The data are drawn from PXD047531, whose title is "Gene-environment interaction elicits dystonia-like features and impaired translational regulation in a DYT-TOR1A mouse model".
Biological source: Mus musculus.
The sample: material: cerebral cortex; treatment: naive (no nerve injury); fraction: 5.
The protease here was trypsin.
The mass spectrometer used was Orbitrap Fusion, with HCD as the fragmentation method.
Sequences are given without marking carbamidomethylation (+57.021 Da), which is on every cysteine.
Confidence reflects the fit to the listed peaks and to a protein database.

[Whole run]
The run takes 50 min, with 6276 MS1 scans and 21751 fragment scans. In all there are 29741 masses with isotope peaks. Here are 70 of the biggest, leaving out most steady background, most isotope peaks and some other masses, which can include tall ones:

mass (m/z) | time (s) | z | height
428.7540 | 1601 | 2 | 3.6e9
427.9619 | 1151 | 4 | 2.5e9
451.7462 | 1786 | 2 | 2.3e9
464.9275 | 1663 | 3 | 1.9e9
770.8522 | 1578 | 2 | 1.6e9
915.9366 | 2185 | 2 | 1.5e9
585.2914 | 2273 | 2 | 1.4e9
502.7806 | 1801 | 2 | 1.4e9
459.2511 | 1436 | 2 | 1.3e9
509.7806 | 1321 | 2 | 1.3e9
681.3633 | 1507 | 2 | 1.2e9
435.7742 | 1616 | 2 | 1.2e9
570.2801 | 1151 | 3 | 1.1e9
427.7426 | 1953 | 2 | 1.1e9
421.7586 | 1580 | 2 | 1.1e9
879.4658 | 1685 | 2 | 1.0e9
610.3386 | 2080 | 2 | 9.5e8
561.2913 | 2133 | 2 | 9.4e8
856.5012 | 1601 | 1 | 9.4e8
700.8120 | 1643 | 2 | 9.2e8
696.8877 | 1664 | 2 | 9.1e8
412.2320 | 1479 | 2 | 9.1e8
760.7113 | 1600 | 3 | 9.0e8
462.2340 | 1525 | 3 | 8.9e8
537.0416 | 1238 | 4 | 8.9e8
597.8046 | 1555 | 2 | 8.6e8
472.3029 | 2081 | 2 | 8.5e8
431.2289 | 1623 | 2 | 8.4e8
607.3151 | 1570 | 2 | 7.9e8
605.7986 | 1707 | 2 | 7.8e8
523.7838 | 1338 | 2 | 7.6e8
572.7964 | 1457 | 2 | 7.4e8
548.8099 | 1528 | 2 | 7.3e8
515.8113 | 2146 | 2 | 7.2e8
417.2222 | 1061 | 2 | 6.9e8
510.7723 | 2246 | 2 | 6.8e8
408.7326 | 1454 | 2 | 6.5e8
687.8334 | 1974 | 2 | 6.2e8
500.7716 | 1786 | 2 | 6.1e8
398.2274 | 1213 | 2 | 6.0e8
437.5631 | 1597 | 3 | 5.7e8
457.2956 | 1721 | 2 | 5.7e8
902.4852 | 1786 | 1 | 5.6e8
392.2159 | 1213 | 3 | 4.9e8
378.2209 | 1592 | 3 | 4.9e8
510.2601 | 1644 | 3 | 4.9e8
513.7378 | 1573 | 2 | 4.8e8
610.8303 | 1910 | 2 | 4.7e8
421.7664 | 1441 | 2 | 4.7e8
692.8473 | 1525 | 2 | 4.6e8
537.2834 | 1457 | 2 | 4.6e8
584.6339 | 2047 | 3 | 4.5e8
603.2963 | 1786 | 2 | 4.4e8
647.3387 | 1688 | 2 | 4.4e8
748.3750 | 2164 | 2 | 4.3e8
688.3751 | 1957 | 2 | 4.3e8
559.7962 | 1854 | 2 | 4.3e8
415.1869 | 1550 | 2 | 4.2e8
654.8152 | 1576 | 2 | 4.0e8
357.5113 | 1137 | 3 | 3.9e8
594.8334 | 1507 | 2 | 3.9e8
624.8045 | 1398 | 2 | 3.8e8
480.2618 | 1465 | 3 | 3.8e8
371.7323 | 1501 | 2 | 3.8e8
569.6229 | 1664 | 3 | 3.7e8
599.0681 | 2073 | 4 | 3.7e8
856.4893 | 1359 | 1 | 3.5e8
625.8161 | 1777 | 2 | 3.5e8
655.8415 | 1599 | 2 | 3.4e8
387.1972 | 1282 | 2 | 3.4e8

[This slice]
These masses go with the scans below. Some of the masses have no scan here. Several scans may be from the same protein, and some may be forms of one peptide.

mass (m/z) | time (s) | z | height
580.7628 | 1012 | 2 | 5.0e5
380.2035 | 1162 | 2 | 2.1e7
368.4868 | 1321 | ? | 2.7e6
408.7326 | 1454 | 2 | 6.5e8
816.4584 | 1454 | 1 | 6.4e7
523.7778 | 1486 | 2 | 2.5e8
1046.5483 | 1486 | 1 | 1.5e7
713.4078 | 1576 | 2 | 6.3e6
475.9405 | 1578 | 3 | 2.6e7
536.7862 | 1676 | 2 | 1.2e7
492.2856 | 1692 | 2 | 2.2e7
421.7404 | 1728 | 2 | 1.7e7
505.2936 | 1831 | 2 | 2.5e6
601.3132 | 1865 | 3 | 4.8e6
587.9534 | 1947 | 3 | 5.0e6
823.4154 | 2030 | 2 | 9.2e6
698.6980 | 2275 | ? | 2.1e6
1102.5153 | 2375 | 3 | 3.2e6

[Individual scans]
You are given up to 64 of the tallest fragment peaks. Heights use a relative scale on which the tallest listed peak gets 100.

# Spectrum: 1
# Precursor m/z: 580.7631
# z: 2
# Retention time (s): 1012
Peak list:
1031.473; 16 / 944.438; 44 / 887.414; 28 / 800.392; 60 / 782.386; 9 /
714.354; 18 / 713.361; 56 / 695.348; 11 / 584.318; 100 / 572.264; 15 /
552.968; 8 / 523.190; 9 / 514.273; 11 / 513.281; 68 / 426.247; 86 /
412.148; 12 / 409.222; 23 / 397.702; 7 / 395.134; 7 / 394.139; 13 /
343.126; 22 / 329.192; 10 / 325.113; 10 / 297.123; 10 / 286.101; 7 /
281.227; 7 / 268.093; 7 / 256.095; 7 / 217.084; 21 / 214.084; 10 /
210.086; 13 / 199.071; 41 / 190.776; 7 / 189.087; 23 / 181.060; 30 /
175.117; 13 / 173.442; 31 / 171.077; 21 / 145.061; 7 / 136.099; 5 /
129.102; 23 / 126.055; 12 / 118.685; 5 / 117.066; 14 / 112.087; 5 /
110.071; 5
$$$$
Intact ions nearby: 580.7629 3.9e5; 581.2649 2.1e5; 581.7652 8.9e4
Explained peaks:
175.117  y1 +R
329.192  y3 +GP
426.247  y4 +P
513.281  y5 +S
584.318  y6 +A
713.361  y7 +E
800.392  y8 +S
887.414  y9 +S
944.438  y10 +G
1031.473  y11 +S
217.084  b2 +ES
409.222  y4-NH3
695.348  y7-H2O
782.386  y8-H2O
199.071  b2-H2O
256.095  b3-H2O
343.126  b4-H2O
189.087  a2
117.066  int. SG-CO
145.061  int. SG
112.087  imm(R-NH3)
Peptide matches: {"ESGSSEASPGPR": "high"}
From: Protein CREG2 (Creg2, Q8BGC9)

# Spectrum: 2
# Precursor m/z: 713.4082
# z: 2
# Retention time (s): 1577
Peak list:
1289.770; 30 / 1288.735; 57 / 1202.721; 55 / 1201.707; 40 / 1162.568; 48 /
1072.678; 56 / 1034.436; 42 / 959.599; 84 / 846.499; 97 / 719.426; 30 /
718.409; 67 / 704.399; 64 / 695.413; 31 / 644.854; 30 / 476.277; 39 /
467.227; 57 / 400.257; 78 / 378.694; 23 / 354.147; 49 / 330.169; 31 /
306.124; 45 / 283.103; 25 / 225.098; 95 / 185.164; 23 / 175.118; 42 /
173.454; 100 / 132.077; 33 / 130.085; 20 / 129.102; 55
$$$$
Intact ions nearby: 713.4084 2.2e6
Explained peaks:
175.118  y1 +R
476.277  y4 +TSI
718.409  y6 +LE
846.499  y7 +K
959.599  y8 +I
1072.678  y9 +I
1201.707  y10 +E
1288.735  y11 +S
225.098  b2 +HS
354.147  b3 +E
467.227  b4 +I
704.399  prec-H2O²⁺
Peptide matches: {"HSEIIKLETSIR": "high"}
From: Syntaxin-1A (Stx1a, O35526)

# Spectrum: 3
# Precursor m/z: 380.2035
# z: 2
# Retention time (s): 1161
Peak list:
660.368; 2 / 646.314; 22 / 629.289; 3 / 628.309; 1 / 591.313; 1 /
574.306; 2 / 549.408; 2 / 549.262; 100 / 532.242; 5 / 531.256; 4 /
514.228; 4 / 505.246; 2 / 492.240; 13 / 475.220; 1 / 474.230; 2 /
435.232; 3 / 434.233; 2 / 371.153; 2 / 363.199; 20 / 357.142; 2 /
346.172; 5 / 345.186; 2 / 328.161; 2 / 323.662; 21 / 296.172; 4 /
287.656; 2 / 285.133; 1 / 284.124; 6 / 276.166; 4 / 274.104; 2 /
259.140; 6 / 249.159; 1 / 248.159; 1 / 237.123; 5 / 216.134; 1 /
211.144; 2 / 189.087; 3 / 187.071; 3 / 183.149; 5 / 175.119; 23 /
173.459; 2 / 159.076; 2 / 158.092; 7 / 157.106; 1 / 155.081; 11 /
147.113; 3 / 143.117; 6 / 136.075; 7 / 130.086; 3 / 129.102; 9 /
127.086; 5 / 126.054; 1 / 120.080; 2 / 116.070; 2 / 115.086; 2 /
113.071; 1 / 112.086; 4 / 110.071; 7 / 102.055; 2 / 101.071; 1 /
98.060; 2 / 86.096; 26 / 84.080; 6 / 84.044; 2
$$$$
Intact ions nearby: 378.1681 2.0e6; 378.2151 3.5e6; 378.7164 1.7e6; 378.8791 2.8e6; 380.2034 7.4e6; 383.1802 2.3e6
Explained peaks:
175.119  y1 +R
276.166  y2 +T
363.199  y3 +S
492.240  y4 +E
549.262  y5 +G
646.314  y6 +P
323.662  y6²⁺
211.144  b2 +LP
158.092  y1-NH3
259.140  y2-NH3
345.186  y3-H2O
346.172  y3-NH3
474.230  y4-H2O
531.256  y5-H2O
628.309  y6-H2O
629.289  y6-NH3
183.149  a2
127.086  int. PG-CO
155.081  int. PG
159.076  int. GE-CO
187.071  int. GE
189.087  int. ST
274.104  int. GES
284.124  int. PGE
371.153  int. PGES
84.044  imm(E-H2O)
86.096  imm(L/I)
102.055  imm(E)
112.086  imm(R-NH3)
Peptide matches: {"LPGESTR": "high"}
From: Epimerase family protein SDR39U1 (Sdr39u1, Q5M8N4)

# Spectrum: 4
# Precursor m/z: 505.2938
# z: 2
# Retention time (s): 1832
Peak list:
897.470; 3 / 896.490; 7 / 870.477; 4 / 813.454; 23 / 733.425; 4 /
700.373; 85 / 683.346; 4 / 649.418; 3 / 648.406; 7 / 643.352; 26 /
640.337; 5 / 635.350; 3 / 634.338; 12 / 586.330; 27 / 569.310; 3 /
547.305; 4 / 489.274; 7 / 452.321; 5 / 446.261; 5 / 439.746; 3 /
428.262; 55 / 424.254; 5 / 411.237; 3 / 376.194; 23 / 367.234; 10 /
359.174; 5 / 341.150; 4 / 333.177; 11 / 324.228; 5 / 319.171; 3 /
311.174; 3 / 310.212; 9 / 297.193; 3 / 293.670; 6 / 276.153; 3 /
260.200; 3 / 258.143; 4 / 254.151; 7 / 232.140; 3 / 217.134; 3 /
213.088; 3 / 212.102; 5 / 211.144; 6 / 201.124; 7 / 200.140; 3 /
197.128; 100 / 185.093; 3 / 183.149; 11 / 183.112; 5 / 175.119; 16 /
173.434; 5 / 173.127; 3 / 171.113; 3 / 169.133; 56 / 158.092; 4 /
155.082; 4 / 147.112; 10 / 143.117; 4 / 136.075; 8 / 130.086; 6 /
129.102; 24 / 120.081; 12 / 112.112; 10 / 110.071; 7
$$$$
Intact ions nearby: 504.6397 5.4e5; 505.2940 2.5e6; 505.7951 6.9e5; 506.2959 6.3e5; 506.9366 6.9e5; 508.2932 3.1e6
Explained peaks:
175.119  y1 +R
232.140  y2 +G
319.171  y3 +S
376.194  y4 +G
489.274  y5 +I
586.330  y6 +P
293.670  y6²⁺
643.352  y7 +G
700.373  y8 +G
813.454  y9 +L
870.477  y10 +G
197.128  b2 +[Delta:H(2)C(2)]-LG
310.212  b3 +L
367.234  b4 +G
424.254  b5 +G
158.092  y1-NH3
683.346  y8-NH3
112.112  a1
169.133  a2
143.117  int. GL-CO
155.082  int. GP
171.113  int. GL
183.149  int. PI-CO
211.144  int. PI
212.102  int. GGP
258.143  int. IGS
Peptide matches: {"[Delta:H(2)C(2)]-LGLGGPIGSGR": "fairly high"}
From: Epimerase family protein SDR39U1 (Sdr39u1, Q5M8N4)

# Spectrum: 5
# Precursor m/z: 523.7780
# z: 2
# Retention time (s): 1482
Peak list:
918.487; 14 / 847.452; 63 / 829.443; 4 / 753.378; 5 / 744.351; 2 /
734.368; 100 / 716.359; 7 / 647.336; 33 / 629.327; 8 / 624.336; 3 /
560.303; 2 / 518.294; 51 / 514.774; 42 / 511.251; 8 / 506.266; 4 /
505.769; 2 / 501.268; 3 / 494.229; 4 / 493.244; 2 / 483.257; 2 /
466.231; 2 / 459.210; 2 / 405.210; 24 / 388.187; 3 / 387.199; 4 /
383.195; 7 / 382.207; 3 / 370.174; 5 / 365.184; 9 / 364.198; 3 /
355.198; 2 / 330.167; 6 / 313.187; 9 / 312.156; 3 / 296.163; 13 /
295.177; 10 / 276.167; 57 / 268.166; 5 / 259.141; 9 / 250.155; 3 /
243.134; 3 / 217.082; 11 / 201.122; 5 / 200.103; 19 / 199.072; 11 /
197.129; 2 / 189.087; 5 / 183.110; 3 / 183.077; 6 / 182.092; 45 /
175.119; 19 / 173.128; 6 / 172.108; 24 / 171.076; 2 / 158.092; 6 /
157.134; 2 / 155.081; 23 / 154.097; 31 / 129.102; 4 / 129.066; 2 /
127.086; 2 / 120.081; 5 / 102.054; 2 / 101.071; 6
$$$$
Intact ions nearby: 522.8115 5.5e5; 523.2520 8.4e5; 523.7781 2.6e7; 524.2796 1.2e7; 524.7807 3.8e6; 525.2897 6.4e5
Explained peaks:
175.119  y1 +R
276.167  y2 +T
405.210  y3 +E
518.294  y4 +I
647.336  y5 +E
734.368  y6 +S
847.452  y7 +L
918.487  y8 +A
200.103  b2 +QA
313.187  b3 +L
158.092  y1-NH3
259.141  y2-NH3
387.199  y3-H2O
388.187  y3-NH3
501.268  y4-NH3
629.327  y5-H2O
716.359  y6-H2O
829.443  y7-H2O
182.092  b2-H2O
183.077  b2-NH3
295.177  b3-H2O
296.163  b3-NH3
382.207  b4-H2O
383.195  b4-NH3
511.251  b5-H2O
624.336  b6-H2O
753.378  b7-H2O
101.071  a1
172.108  a2
514.774  prec-H2O²⁺
173.128  int. LS-CO
189.087  int. SE-CO
199.072  int. SE-H2O
201.122  int. LS
217.082  int. SE
243.134  int. EI
312.156  int. LSE-H2O
330.167  int. LSE
459.210  int. SEIE
102.054  imm(E)
Peptide matches: {"QALSEIETR": "high"}
From: Syntaxin-1A (Stx1a, O35526)

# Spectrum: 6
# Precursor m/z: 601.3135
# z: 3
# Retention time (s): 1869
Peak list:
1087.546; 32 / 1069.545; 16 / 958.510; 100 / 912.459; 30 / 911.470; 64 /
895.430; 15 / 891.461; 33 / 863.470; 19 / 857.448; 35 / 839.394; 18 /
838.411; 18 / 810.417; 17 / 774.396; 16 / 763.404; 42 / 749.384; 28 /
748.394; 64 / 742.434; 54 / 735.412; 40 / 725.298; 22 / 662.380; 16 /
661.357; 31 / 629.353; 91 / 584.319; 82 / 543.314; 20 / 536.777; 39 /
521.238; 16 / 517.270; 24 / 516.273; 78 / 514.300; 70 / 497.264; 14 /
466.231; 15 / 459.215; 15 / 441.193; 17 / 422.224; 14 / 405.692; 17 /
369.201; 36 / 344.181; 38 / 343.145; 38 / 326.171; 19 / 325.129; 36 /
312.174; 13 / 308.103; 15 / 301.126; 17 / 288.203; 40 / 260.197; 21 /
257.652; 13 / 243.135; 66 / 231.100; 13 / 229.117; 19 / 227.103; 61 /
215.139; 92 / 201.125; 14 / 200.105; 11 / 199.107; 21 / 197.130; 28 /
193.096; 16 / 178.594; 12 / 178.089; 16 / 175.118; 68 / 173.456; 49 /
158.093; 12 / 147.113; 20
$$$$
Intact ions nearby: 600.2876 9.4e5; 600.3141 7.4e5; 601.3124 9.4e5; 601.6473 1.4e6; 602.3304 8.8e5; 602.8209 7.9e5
Explained peaks:
175.118  y1 +R
288.203  y2 +L
514.300  y4 +PE
257.652  y4²⁺
661.357  y5 +F
748.394  y6 +S
911.470  y7 +Y
543.314  b5
763.404  b7 +GY
891.461  b8 +Q
158.093  y1-NH3
497.264  y4-NH3
735.412  a7
863.470  a8
Peptide matches: {"RTLATGYQYSFPELR": "high"}
From: Epimerase family protein SDR39U1 (Sdr39u1, Q5M8N4)

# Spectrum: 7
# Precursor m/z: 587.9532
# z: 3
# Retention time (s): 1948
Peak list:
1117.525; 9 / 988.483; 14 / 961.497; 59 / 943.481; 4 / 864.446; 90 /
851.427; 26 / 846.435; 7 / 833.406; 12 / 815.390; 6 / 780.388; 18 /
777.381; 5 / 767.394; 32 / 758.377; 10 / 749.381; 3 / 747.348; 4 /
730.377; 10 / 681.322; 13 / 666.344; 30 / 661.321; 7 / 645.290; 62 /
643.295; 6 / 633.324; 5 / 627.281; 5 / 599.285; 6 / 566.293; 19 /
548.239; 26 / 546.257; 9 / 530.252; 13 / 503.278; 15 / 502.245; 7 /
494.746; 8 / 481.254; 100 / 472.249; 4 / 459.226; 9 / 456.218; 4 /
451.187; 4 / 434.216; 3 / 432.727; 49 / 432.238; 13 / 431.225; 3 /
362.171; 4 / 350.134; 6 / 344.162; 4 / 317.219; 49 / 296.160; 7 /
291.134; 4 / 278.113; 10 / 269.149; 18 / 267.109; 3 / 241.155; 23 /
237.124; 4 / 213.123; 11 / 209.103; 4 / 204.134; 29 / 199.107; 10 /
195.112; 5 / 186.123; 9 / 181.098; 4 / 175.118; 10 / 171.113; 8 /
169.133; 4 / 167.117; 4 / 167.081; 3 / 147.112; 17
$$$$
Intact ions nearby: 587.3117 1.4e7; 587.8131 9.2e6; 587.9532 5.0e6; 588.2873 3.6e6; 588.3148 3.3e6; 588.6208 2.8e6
Explained peaks:
175.118  y1 +R
566.293  y4 +YVE
681.322  y5 +D
780.388  y6 +V
851.427  y7 +A
988.483  y8 +H
494.746  y8²⁺
1117.525  y9 +E
747.348  y12²⁺ +YNV
269.149  b2 +[Delta:H(2)C(2)]-IE
546.257  b4 +YN
456.218  b7²⁺ +VEH
241.155  a2
Peptide matches: {"[Delta:H(2)C(2)]-IEYNVEHAVDYVER": "fairly high"}
From: Syntaxin-1A (Stx1a, O35526)

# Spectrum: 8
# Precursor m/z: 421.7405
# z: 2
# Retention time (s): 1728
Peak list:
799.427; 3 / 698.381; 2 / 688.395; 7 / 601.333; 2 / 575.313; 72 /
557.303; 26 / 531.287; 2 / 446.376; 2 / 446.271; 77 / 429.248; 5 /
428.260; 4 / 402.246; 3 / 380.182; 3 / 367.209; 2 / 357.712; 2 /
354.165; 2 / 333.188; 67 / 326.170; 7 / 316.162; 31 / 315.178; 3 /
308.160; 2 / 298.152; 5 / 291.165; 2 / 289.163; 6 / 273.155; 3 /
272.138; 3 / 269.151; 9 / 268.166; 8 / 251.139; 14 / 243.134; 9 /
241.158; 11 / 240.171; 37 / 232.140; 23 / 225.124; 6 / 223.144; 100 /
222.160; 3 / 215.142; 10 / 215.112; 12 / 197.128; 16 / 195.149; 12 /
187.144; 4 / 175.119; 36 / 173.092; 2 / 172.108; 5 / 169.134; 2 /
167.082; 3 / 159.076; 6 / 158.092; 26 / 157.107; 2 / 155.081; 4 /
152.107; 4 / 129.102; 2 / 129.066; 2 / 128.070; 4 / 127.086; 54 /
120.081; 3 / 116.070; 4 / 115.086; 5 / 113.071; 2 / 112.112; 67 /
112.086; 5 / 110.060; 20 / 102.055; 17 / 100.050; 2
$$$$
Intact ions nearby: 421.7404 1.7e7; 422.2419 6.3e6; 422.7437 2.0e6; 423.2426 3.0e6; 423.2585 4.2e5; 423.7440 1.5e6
Explained peaks:
175.119  y1 +R
232.140  y2 +G
333.188  y3 +T
446.271  y4 +I
575.313  y5 +E
688.395  y6 +L
155.081  b1 +[Delta:H(2)C(2)]-Q
268.166  b2 +L
157.107  y1-H2O
158.092  y1-NH3
215.112  y2-NH3
315.178  y3-H2O
316.162  y3-NH3
428.260  y4-H2O
429.248  y4-NH3
557.303  y5-H2O
251.139  b2-NH3
380.182  b3-NH3
127.086  a1
240.171  a2
159.076  int. TG
225.124  int. LE-H2O
243.134  int. LE
102.055  imm(E)
112.086  imm(R-NH3)
Peptide matches: {"[Delta:H(2)C(2)]-QLEITGR": "fairly high"}
From: Syntaxin-1A (Stx1a, O35526) (or a close relative)

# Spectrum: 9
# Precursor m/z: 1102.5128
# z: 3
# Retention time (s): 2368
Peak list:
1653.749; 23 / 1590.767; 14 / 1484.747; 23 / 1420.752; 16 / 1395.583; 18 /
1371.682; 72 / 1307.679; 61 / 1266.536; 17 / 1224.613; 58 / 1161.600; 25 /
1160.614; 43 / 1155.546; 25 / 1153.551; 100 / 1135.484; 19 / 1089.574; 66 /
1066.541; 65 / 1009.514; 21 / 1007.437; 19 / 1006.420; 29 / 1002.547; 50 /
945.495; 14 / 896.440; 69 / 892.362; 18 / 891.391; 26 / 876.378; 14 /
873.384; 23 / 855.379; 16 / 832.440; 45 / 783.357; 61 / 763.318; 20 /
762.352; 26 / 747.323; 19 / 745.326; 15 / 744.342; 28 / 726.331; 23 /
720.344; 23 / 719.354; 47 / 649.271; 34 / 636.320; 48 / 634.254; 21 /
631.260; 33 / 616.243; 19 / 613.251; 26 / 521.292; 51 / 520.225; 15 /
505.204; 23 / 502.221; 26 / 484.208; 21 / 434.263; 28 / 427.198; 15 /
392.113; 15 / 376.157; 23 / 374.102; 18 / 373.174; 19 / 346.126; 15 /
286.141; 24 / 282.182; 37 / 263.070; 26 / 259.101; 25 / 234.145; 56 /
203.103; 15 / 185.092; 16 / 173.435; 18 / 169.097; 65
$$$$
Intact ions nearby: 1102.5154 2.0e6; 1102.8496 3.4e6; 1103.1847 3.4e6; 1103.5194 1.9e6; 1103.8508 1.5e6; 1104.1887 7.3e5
Explained peaks:
234.145  y2 +SK
434.263  y4 +SI
521.292  y5 +S
636.320  y6 +D
783.357  y7 +M[Oxidation]
896.440  y8 +I
1009.514  y9 +I
1066.541  y10 +G
1224.613  y12 +AS
1371.682  y13 +F
203.103  b2 +TT
520.225  b5 +TSE
649.271  b6 +E
762.352  b7 +L
891.391  b8 +E
1006.420  b9 +D
1266.536  b11 +M[Oxidation]L
1395.583  b12 +E
719.354  y7-CH4SO
832.440  y8-CH4SO
1002.547  y10-CH4SO
1089.574  y11-CH4SO
1160.614  y12-CH4SO
1307.679  y13-CH4SO
185.092  b2-H2O
286.141  b3-H2O
373.174  b4-H2O
631.260  b6-H2O
744.342  b7-H2O
873.384  b8-H2O
169.097  int. PA
259.101  int. SGN
263.070  int. DM[Oxidation]
282.182  int. PAI
346.126  int. SEE
374.102  int. EDM[Oxidation]-H2O
392.113  int. EDM[Oxidation]
Peptide matches: {"TTTSEELEDM[Oxidation]LESGNPAIFASGIIM[Oxidation]DSSISK": "high"}
From: Syntaxin-1A (Stx1a, O35526)

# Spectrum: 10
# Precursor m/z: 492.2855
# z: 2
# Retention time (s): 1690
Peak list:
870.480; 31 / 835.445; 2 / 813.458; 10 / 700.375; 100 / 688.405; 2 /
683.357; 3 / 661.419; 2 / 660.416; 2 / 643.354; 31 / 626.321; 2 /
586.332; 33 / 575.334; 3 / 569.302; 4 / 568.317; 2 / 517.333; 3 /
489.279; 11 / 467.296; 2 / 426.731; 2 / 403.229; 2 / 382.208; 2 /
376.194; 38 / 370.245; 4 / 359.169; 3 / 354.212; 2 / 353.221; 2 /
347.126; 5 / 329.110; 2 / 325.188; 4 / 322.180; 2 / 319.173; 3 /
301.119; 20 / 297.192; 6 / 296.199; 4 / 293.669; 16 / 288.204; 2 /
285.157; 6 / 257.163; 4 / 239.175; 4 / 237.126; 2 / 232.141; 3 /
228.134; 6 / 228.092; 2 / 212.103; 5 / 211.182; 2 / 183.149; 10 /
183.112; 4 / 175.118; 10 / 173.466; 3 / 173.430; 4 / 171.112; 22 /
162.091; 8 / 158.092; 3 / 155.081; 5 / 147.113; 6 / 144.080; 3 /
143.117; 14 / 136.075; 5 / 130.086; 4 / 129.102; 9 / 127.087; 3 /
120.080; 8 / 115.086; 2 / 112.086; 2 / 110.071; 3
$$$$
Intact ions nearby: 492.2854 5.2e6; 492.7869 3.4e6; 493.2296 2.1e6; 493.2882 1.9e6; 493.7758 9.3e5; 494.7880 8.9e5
Relative to scan 4, this peptide measures about 26.02 Da lighter. Recurring here: scan 4's y4, y5, y6, y6²⁺, y7, y8, y9 and y10. Shifted by that mass: that scan's b2 to 171.112.
Explained peaks:
175.118  y1 +R
232.141  y2 +G
319.173  y3 +S
376.194  y4 +G
489.279  y5 +I
586.332  y6 +P
293.669  y6²⁺
643.354  y7 +G
322.180  y7²⁺
700.375  y8 +G
813.458  y9 +L
870.480  y10 +G
171.112  b2 +LG
158.092  y1-NH3
359.169  y4-NH3
568.317  y6-H2O
569.302  y6-NH3
285.157  y6-NH3²⁺
626.321  y7-NH3
143.117  a2
127.087  int. GP-CO
155.081  int. GP
212.103  int. GGP
228.134  int. GLG
325.188  int. LGGP
112.086  imm(R-NH3)
Peptide matches: {"LGLGGPIGSGR": "high"}
From: Epimerase family protein SDR39U1 (Sdr39u1, Q5M8N4)

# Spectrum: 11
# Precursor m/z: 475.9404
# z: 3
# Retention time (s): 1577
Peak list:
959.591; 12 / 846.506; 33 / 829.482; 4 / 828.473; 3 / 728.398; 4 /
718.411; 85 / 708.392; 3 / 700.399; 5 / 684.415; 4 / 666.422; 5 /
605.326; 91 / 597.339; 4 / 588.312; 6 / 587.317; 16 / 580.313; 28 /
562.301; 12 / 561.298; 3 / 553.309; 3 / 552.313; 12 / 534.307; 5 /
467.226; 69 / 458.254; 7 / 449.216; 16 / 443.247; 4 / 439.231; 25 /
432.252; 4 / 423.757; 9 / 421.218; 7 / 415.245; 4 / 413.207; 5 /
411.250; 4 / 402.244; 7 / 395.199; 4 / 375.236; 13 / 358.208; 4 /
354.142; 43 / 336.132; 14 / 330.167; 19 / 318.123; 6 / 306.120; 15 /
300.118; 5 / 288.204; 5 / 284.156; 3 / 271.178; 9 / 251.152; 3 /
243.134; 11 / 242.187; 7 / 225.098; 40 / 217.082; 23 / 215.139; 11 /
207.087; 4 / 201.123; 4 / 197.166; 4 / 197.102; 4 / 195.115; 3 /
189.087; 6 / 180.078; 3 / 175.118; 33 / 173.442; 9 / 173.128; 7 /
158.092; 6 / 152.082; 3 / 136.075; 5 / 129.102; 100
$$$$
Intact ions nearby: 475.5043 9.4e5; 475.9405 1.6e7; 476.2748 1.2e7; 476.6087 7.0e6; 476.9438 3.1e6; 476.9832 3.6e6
Same neutral mass as scan 2, at another charge and at about the same time. Recurring here: that scan's b2, b3, b4, y1, y6, y7 and y8.
Explained peaks:
175.118  y1 +R
288.204  y2 +I
375.236  y3 +S
605.326  y5 +ET
718.411  y6 +L
846.506  y7 +K
423.757  y7²⁺
959.591  y8 +I
225.098  b2 +HS
354.142  b3 +E
467.226  b4 +I
580.313  b5 +I
411.250  b7²⁺ +KL
158.092  y1-NH3
271.178  y2-NH3
358.208  y3-NH3
587.317  y5-H2O
700.399  y6-H2O
829.482  y7-NH3
415.245  y7-NH3²⁺
207.087  b2-H2O
336.132  b3-H2O
449.216  b4-H2O
562.301  b5-H2O
402.244  b7-H2O²⁺
561.298  b10-NH3²⁺
197.102  a2
439.231  a4
552.313  a5
173.128  int. SI-CO
189.087  int. TS
201.123  int. SI
215.139  int. EI-CO
217.082  int. SE
242.187  int. IK
243.134  int. EI
330.167  int. SEI
Peptide matches: {"HSEIIKLETSIR": "high"}
From: Syntaxin-1A (Stx1a, O35526)

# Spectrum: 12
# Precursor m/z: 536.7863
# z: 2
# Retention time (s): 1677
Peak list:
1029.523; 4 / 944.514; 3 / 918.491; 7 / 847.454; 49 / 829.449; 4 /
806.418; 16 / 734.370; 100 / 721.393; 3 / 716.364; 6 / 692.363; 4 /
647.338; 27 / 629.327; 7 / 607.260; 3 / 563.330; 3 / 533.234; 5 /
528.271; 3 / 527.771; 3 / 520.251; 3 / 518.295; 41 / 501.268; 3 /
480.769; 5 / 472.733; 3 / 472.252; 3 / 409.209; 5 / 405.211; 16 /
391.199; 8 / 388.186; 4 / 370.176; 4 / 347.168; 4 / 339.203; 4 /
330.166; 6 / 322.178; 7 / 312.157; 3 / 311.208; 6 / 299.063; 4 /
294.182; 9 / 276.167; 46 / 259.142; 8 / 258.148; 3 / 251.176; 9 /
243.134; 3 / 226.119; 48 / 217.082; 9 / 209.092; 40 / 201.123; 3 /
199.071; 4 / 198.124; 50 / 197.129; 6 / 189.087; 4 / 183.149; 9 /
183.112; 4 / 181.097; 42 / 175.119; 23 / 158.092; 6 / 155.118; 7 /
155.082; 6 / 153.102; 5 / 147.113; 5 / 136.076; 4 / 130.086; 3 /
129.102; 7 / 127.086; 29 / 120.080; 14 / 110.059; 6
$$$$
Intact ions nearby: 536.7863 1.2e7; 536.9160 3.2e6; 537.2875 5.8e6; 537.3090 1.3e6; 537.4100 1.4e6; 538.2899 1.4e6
Relative to scan 5, the neutral mass is about 26.02 Da heavier. Shared peaks include scan 5's y1, y2, y3, y4, y5, y6, y7 and y8. Shifted by that mass: that scan's b2 to 226.119, b3 to 339.203.
Explained peaks:
175.119  y1 +R
276.167  y2 +T
405.211  y3 +E
518.295  y4 +I
647.338  y5 +E
734.370  y6 +S
847.454  y7 +L
918.491  y8 +A
155.082  b1 +[Delta:H(2)C(2)]-Q
226.119  b2 +A
339.203  b3 +L
158.092  y1-NH3
259.142  y2-NH3
388.186  y3-NH3
501.268  y4-NH3
629.327  y5-H2O
716.364  y6-H2O
829.449  y7-H2O
209.092  b2-NH3
322.178  b3-NH3
409.209  b4-NH3
127.086  a1
198.124  a2
311.208  a3
528.271  prec-NH3²⁺
183.112  int. LS-H2O
189.087  int. SE-CO
199.071  int. SE-H2O
201.123  int. LS
217.082  int. SE
243.134  int. EI
312.157  int. LSE-H2O
330.166  int. LSE
Peptide matches: {"[Delta:H(2)C(2)]-QALSEIETR": "fairly high"}
From: Syntaxin-1A (Stx1a, O35526)

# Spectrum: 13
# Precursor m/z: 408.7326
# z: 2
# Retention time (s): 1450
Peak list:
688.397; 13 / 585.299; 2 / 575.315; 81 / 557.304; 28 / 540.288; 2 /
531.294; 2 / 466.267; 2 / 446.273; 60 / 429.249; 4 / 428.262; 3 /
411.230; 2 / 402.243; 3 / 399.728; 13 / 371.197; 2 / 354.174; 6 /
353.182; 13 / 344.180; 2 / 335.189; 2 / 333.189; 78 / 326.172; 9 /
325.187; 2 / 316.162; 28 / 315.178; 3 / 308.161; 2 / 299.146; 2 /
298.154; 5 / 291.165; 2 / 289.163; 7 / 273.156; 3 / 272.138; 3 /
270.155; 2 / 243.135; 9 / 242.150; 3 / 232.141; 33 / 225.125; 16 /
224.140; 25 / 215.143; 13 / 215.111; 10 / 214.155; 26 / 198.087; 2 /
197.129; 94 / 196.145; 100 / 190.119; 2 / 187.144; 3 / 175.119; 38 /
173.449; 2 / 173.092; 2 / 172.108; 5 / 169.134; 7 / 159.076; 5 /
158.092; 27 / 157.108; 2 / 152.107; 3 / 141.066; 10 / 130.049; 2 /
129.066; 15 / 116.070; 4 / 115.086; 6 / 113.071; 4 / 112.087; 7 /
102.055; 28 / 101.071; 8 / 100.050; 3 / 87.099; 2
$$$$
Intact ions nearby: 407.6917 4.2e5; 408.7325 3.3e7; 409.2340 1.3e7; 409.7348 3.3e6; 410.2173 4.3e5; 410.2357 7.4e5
Relative to scan 8, the neutral mass is about 26.02 Da lighter. Shared peaks include that scan's y1, y2, y3, y4, y5 and y6. Moved by the same mass: scan 8's b2 to 242.150.
Explained peaks:
175.119  y1 +R
232.141  y2 +G
333.189  y3 +T
446.273  y4 +I
575.315  y5 +E
688.397  y6 +L
242.150  b2 +QL
371.197  b3 +E
157.108  y1-H2O
158.092  y1-NH3
215.111  y2-NH3
315.178  y3-H2O
316.162  y3-NH3
428.262  y4-H2O
429.249  y4-NH3
557.304  y5-H2O
224.140  b2-H2O
225.125  b2-NH3
353.182  b3-H2O
466.267  b4-H2O
101.071  a1
214.155  a2
399.728  prec-H2O²⁺
141.066  int. TG-H2O
159.076  int. TG
243.135  int. LE
326.172  int. EIT-H2O
344.180  int. EIT
102.055  imm(E)
112.087  imm(R-NH3)
Peptide matches: {"QLEITGR": "high"}
From: Syntaxin-1A (Stx1a, O35526) (or a close relative)

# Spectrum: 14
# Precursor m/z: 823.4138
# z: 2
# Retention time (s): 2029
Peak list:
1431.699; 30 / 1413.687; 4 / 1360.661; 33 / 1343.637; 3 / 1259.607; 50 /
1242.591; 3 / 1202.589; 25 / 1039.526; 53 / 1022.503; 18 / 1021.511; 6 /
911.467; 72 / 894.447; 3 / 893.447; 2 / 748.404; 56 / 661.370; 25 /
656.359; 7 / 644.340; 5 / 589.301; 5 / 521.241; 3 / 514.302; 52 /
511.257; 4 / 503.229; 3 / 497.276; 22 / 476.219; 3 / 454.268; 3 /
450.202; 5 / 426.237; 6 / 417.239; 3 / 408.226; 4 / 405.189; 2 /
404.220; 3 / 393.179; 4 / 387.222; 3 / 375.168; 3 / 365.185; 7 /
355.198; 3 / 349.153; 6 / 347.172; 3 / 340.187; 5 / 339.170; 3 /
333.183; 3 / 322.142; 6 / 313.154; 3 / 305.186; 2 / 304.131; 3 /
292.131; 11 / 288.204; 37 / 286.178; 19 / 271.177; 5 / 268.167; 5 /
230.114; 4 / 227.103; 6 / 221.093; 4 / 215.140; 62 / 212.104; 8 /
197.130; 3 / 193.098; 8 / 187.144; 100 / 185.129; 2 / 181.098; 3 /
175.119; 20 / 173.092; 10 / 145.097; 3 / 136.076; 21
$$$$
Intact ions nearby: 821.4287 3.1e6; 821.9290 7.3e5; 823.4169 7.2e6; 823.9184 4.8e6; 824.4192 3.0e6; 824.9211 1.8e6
Compared with scan 6, the neutral mass is about 156.11 Da lighter. The peaks in common include scan 6's y1, y2, y4, y5, y6 and y7.
Explained peaks:
175.119  y1 +R
288.204  y2 +L
514.302  y4 +PE
661.370  y5 +F
748.404  y6 +S
911.467  y7 +Y
1039.526  y8 +Q
1202.589  y9 +Y
1259.607  y10 +G
1360.661  y11 +T
1431.699  y12 +A
215.140  b2 +TL
286.178  b3 +A
387.222  b4 +T
271.177  y2-NH3
497.276  y4-NH3
644.340  y5-NH3
894.447  y7-NH3
1021.511  y8-H2O
1022.503  y8-NH3
511.257  y8-H2O²⁺
1242.591  y10-NH3
1343.637  y11-NH3
1413.687  y12-H2O
197.130  b2-H2O
268.167  b3-H2O
426.237  b5-H2O
589.301  b6-H2O
187.144  a2
145.097  int. AT-CO
173.092  int. AT
185.129  int. LA
193.098  int. GY-CO
212.104  int. ATG-H2O
221.093  int. GY
227.103  int. PE
230.114  int. ATG
292.131  int. YQ
304.131  int. TGY-H2O
322.142  int. TGY
340.187  int. PEL
349.153  int. GYQ
393.179  int. ATGY
450.202  int. TGYQ
136.076  imm(Y)
Peptide matches: {"TLATGYQYSFPELR": "high"}
From: Epimerase family protein SDR39U1 (Sdr39u1, Q5M8N4)

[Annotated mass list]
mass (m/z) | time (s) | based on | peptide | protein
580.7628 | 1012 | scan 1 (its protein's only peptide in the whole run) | ESGSSEASPGPR | Creg2 (rests on one peptide)
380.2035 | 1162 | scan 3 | LPGESTR | Sdr39u1
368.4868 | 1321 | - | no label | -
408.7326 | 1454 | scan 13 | QLEITGR | Stx1a (or a close relative)
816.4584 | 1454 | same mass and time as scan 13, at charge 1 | QLEITGR | Stx1a (or a close relative)
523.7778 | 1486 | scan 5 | QALSEIETR | Stx1a
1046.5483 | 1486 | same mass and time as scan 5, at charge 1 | QALSEIETR | Stx1a
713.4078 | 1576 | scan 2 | HSEIIKLETSIR | Stx1a
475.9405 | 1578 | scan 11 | HSEIIKLETSIR | Stx1a
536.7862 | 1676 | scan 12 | [Delta:H(2)C(2)]-QALSEIETR | Stx1a
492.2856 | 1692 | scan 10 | LGLGGPIGSGR | Sdr39u1
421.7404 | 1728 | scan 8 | [Delta:H(2)C(2)]-QLEITGR | Stx1a (or a close relative)
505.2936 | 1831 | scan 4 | [Delta:H(2)C(2)]-LGLGGPIGSGR | Sdr39u1
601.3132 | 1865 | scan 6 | RTLATGYQYSFPELR | Sdr39u1
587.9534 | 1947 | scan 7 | [Delta:H(2)C(2)]-IEYNVEHAVDYVER | Stx1a
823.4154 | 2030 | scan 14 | TLATGYQYSFPELR | Sdr39u1
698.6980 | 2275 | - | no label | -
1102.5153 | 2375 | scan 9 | TTTSEELEDM[Oxidation]LESGNPAIFASGIIM[Oxidation]DSSISK | Stx1a

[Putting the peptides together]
- Scans 2, 5, 7, 8, 9, 11, 12 and 13: 5 peptides of Syntaxin-1A (Stx1a, O35526). These scans cover residues 152-210 and 233-246 of its 288 residues. 1 of the peptides could also come from a close relative.
- Scans 3, 4, 6, 10 and 14: 4 peptides of Epimerase family protein SDR39U1 (Sdr39u1, Q5M8N4). These scans cover residues 145-151, 177-187 and 271-285 of its 293 residues.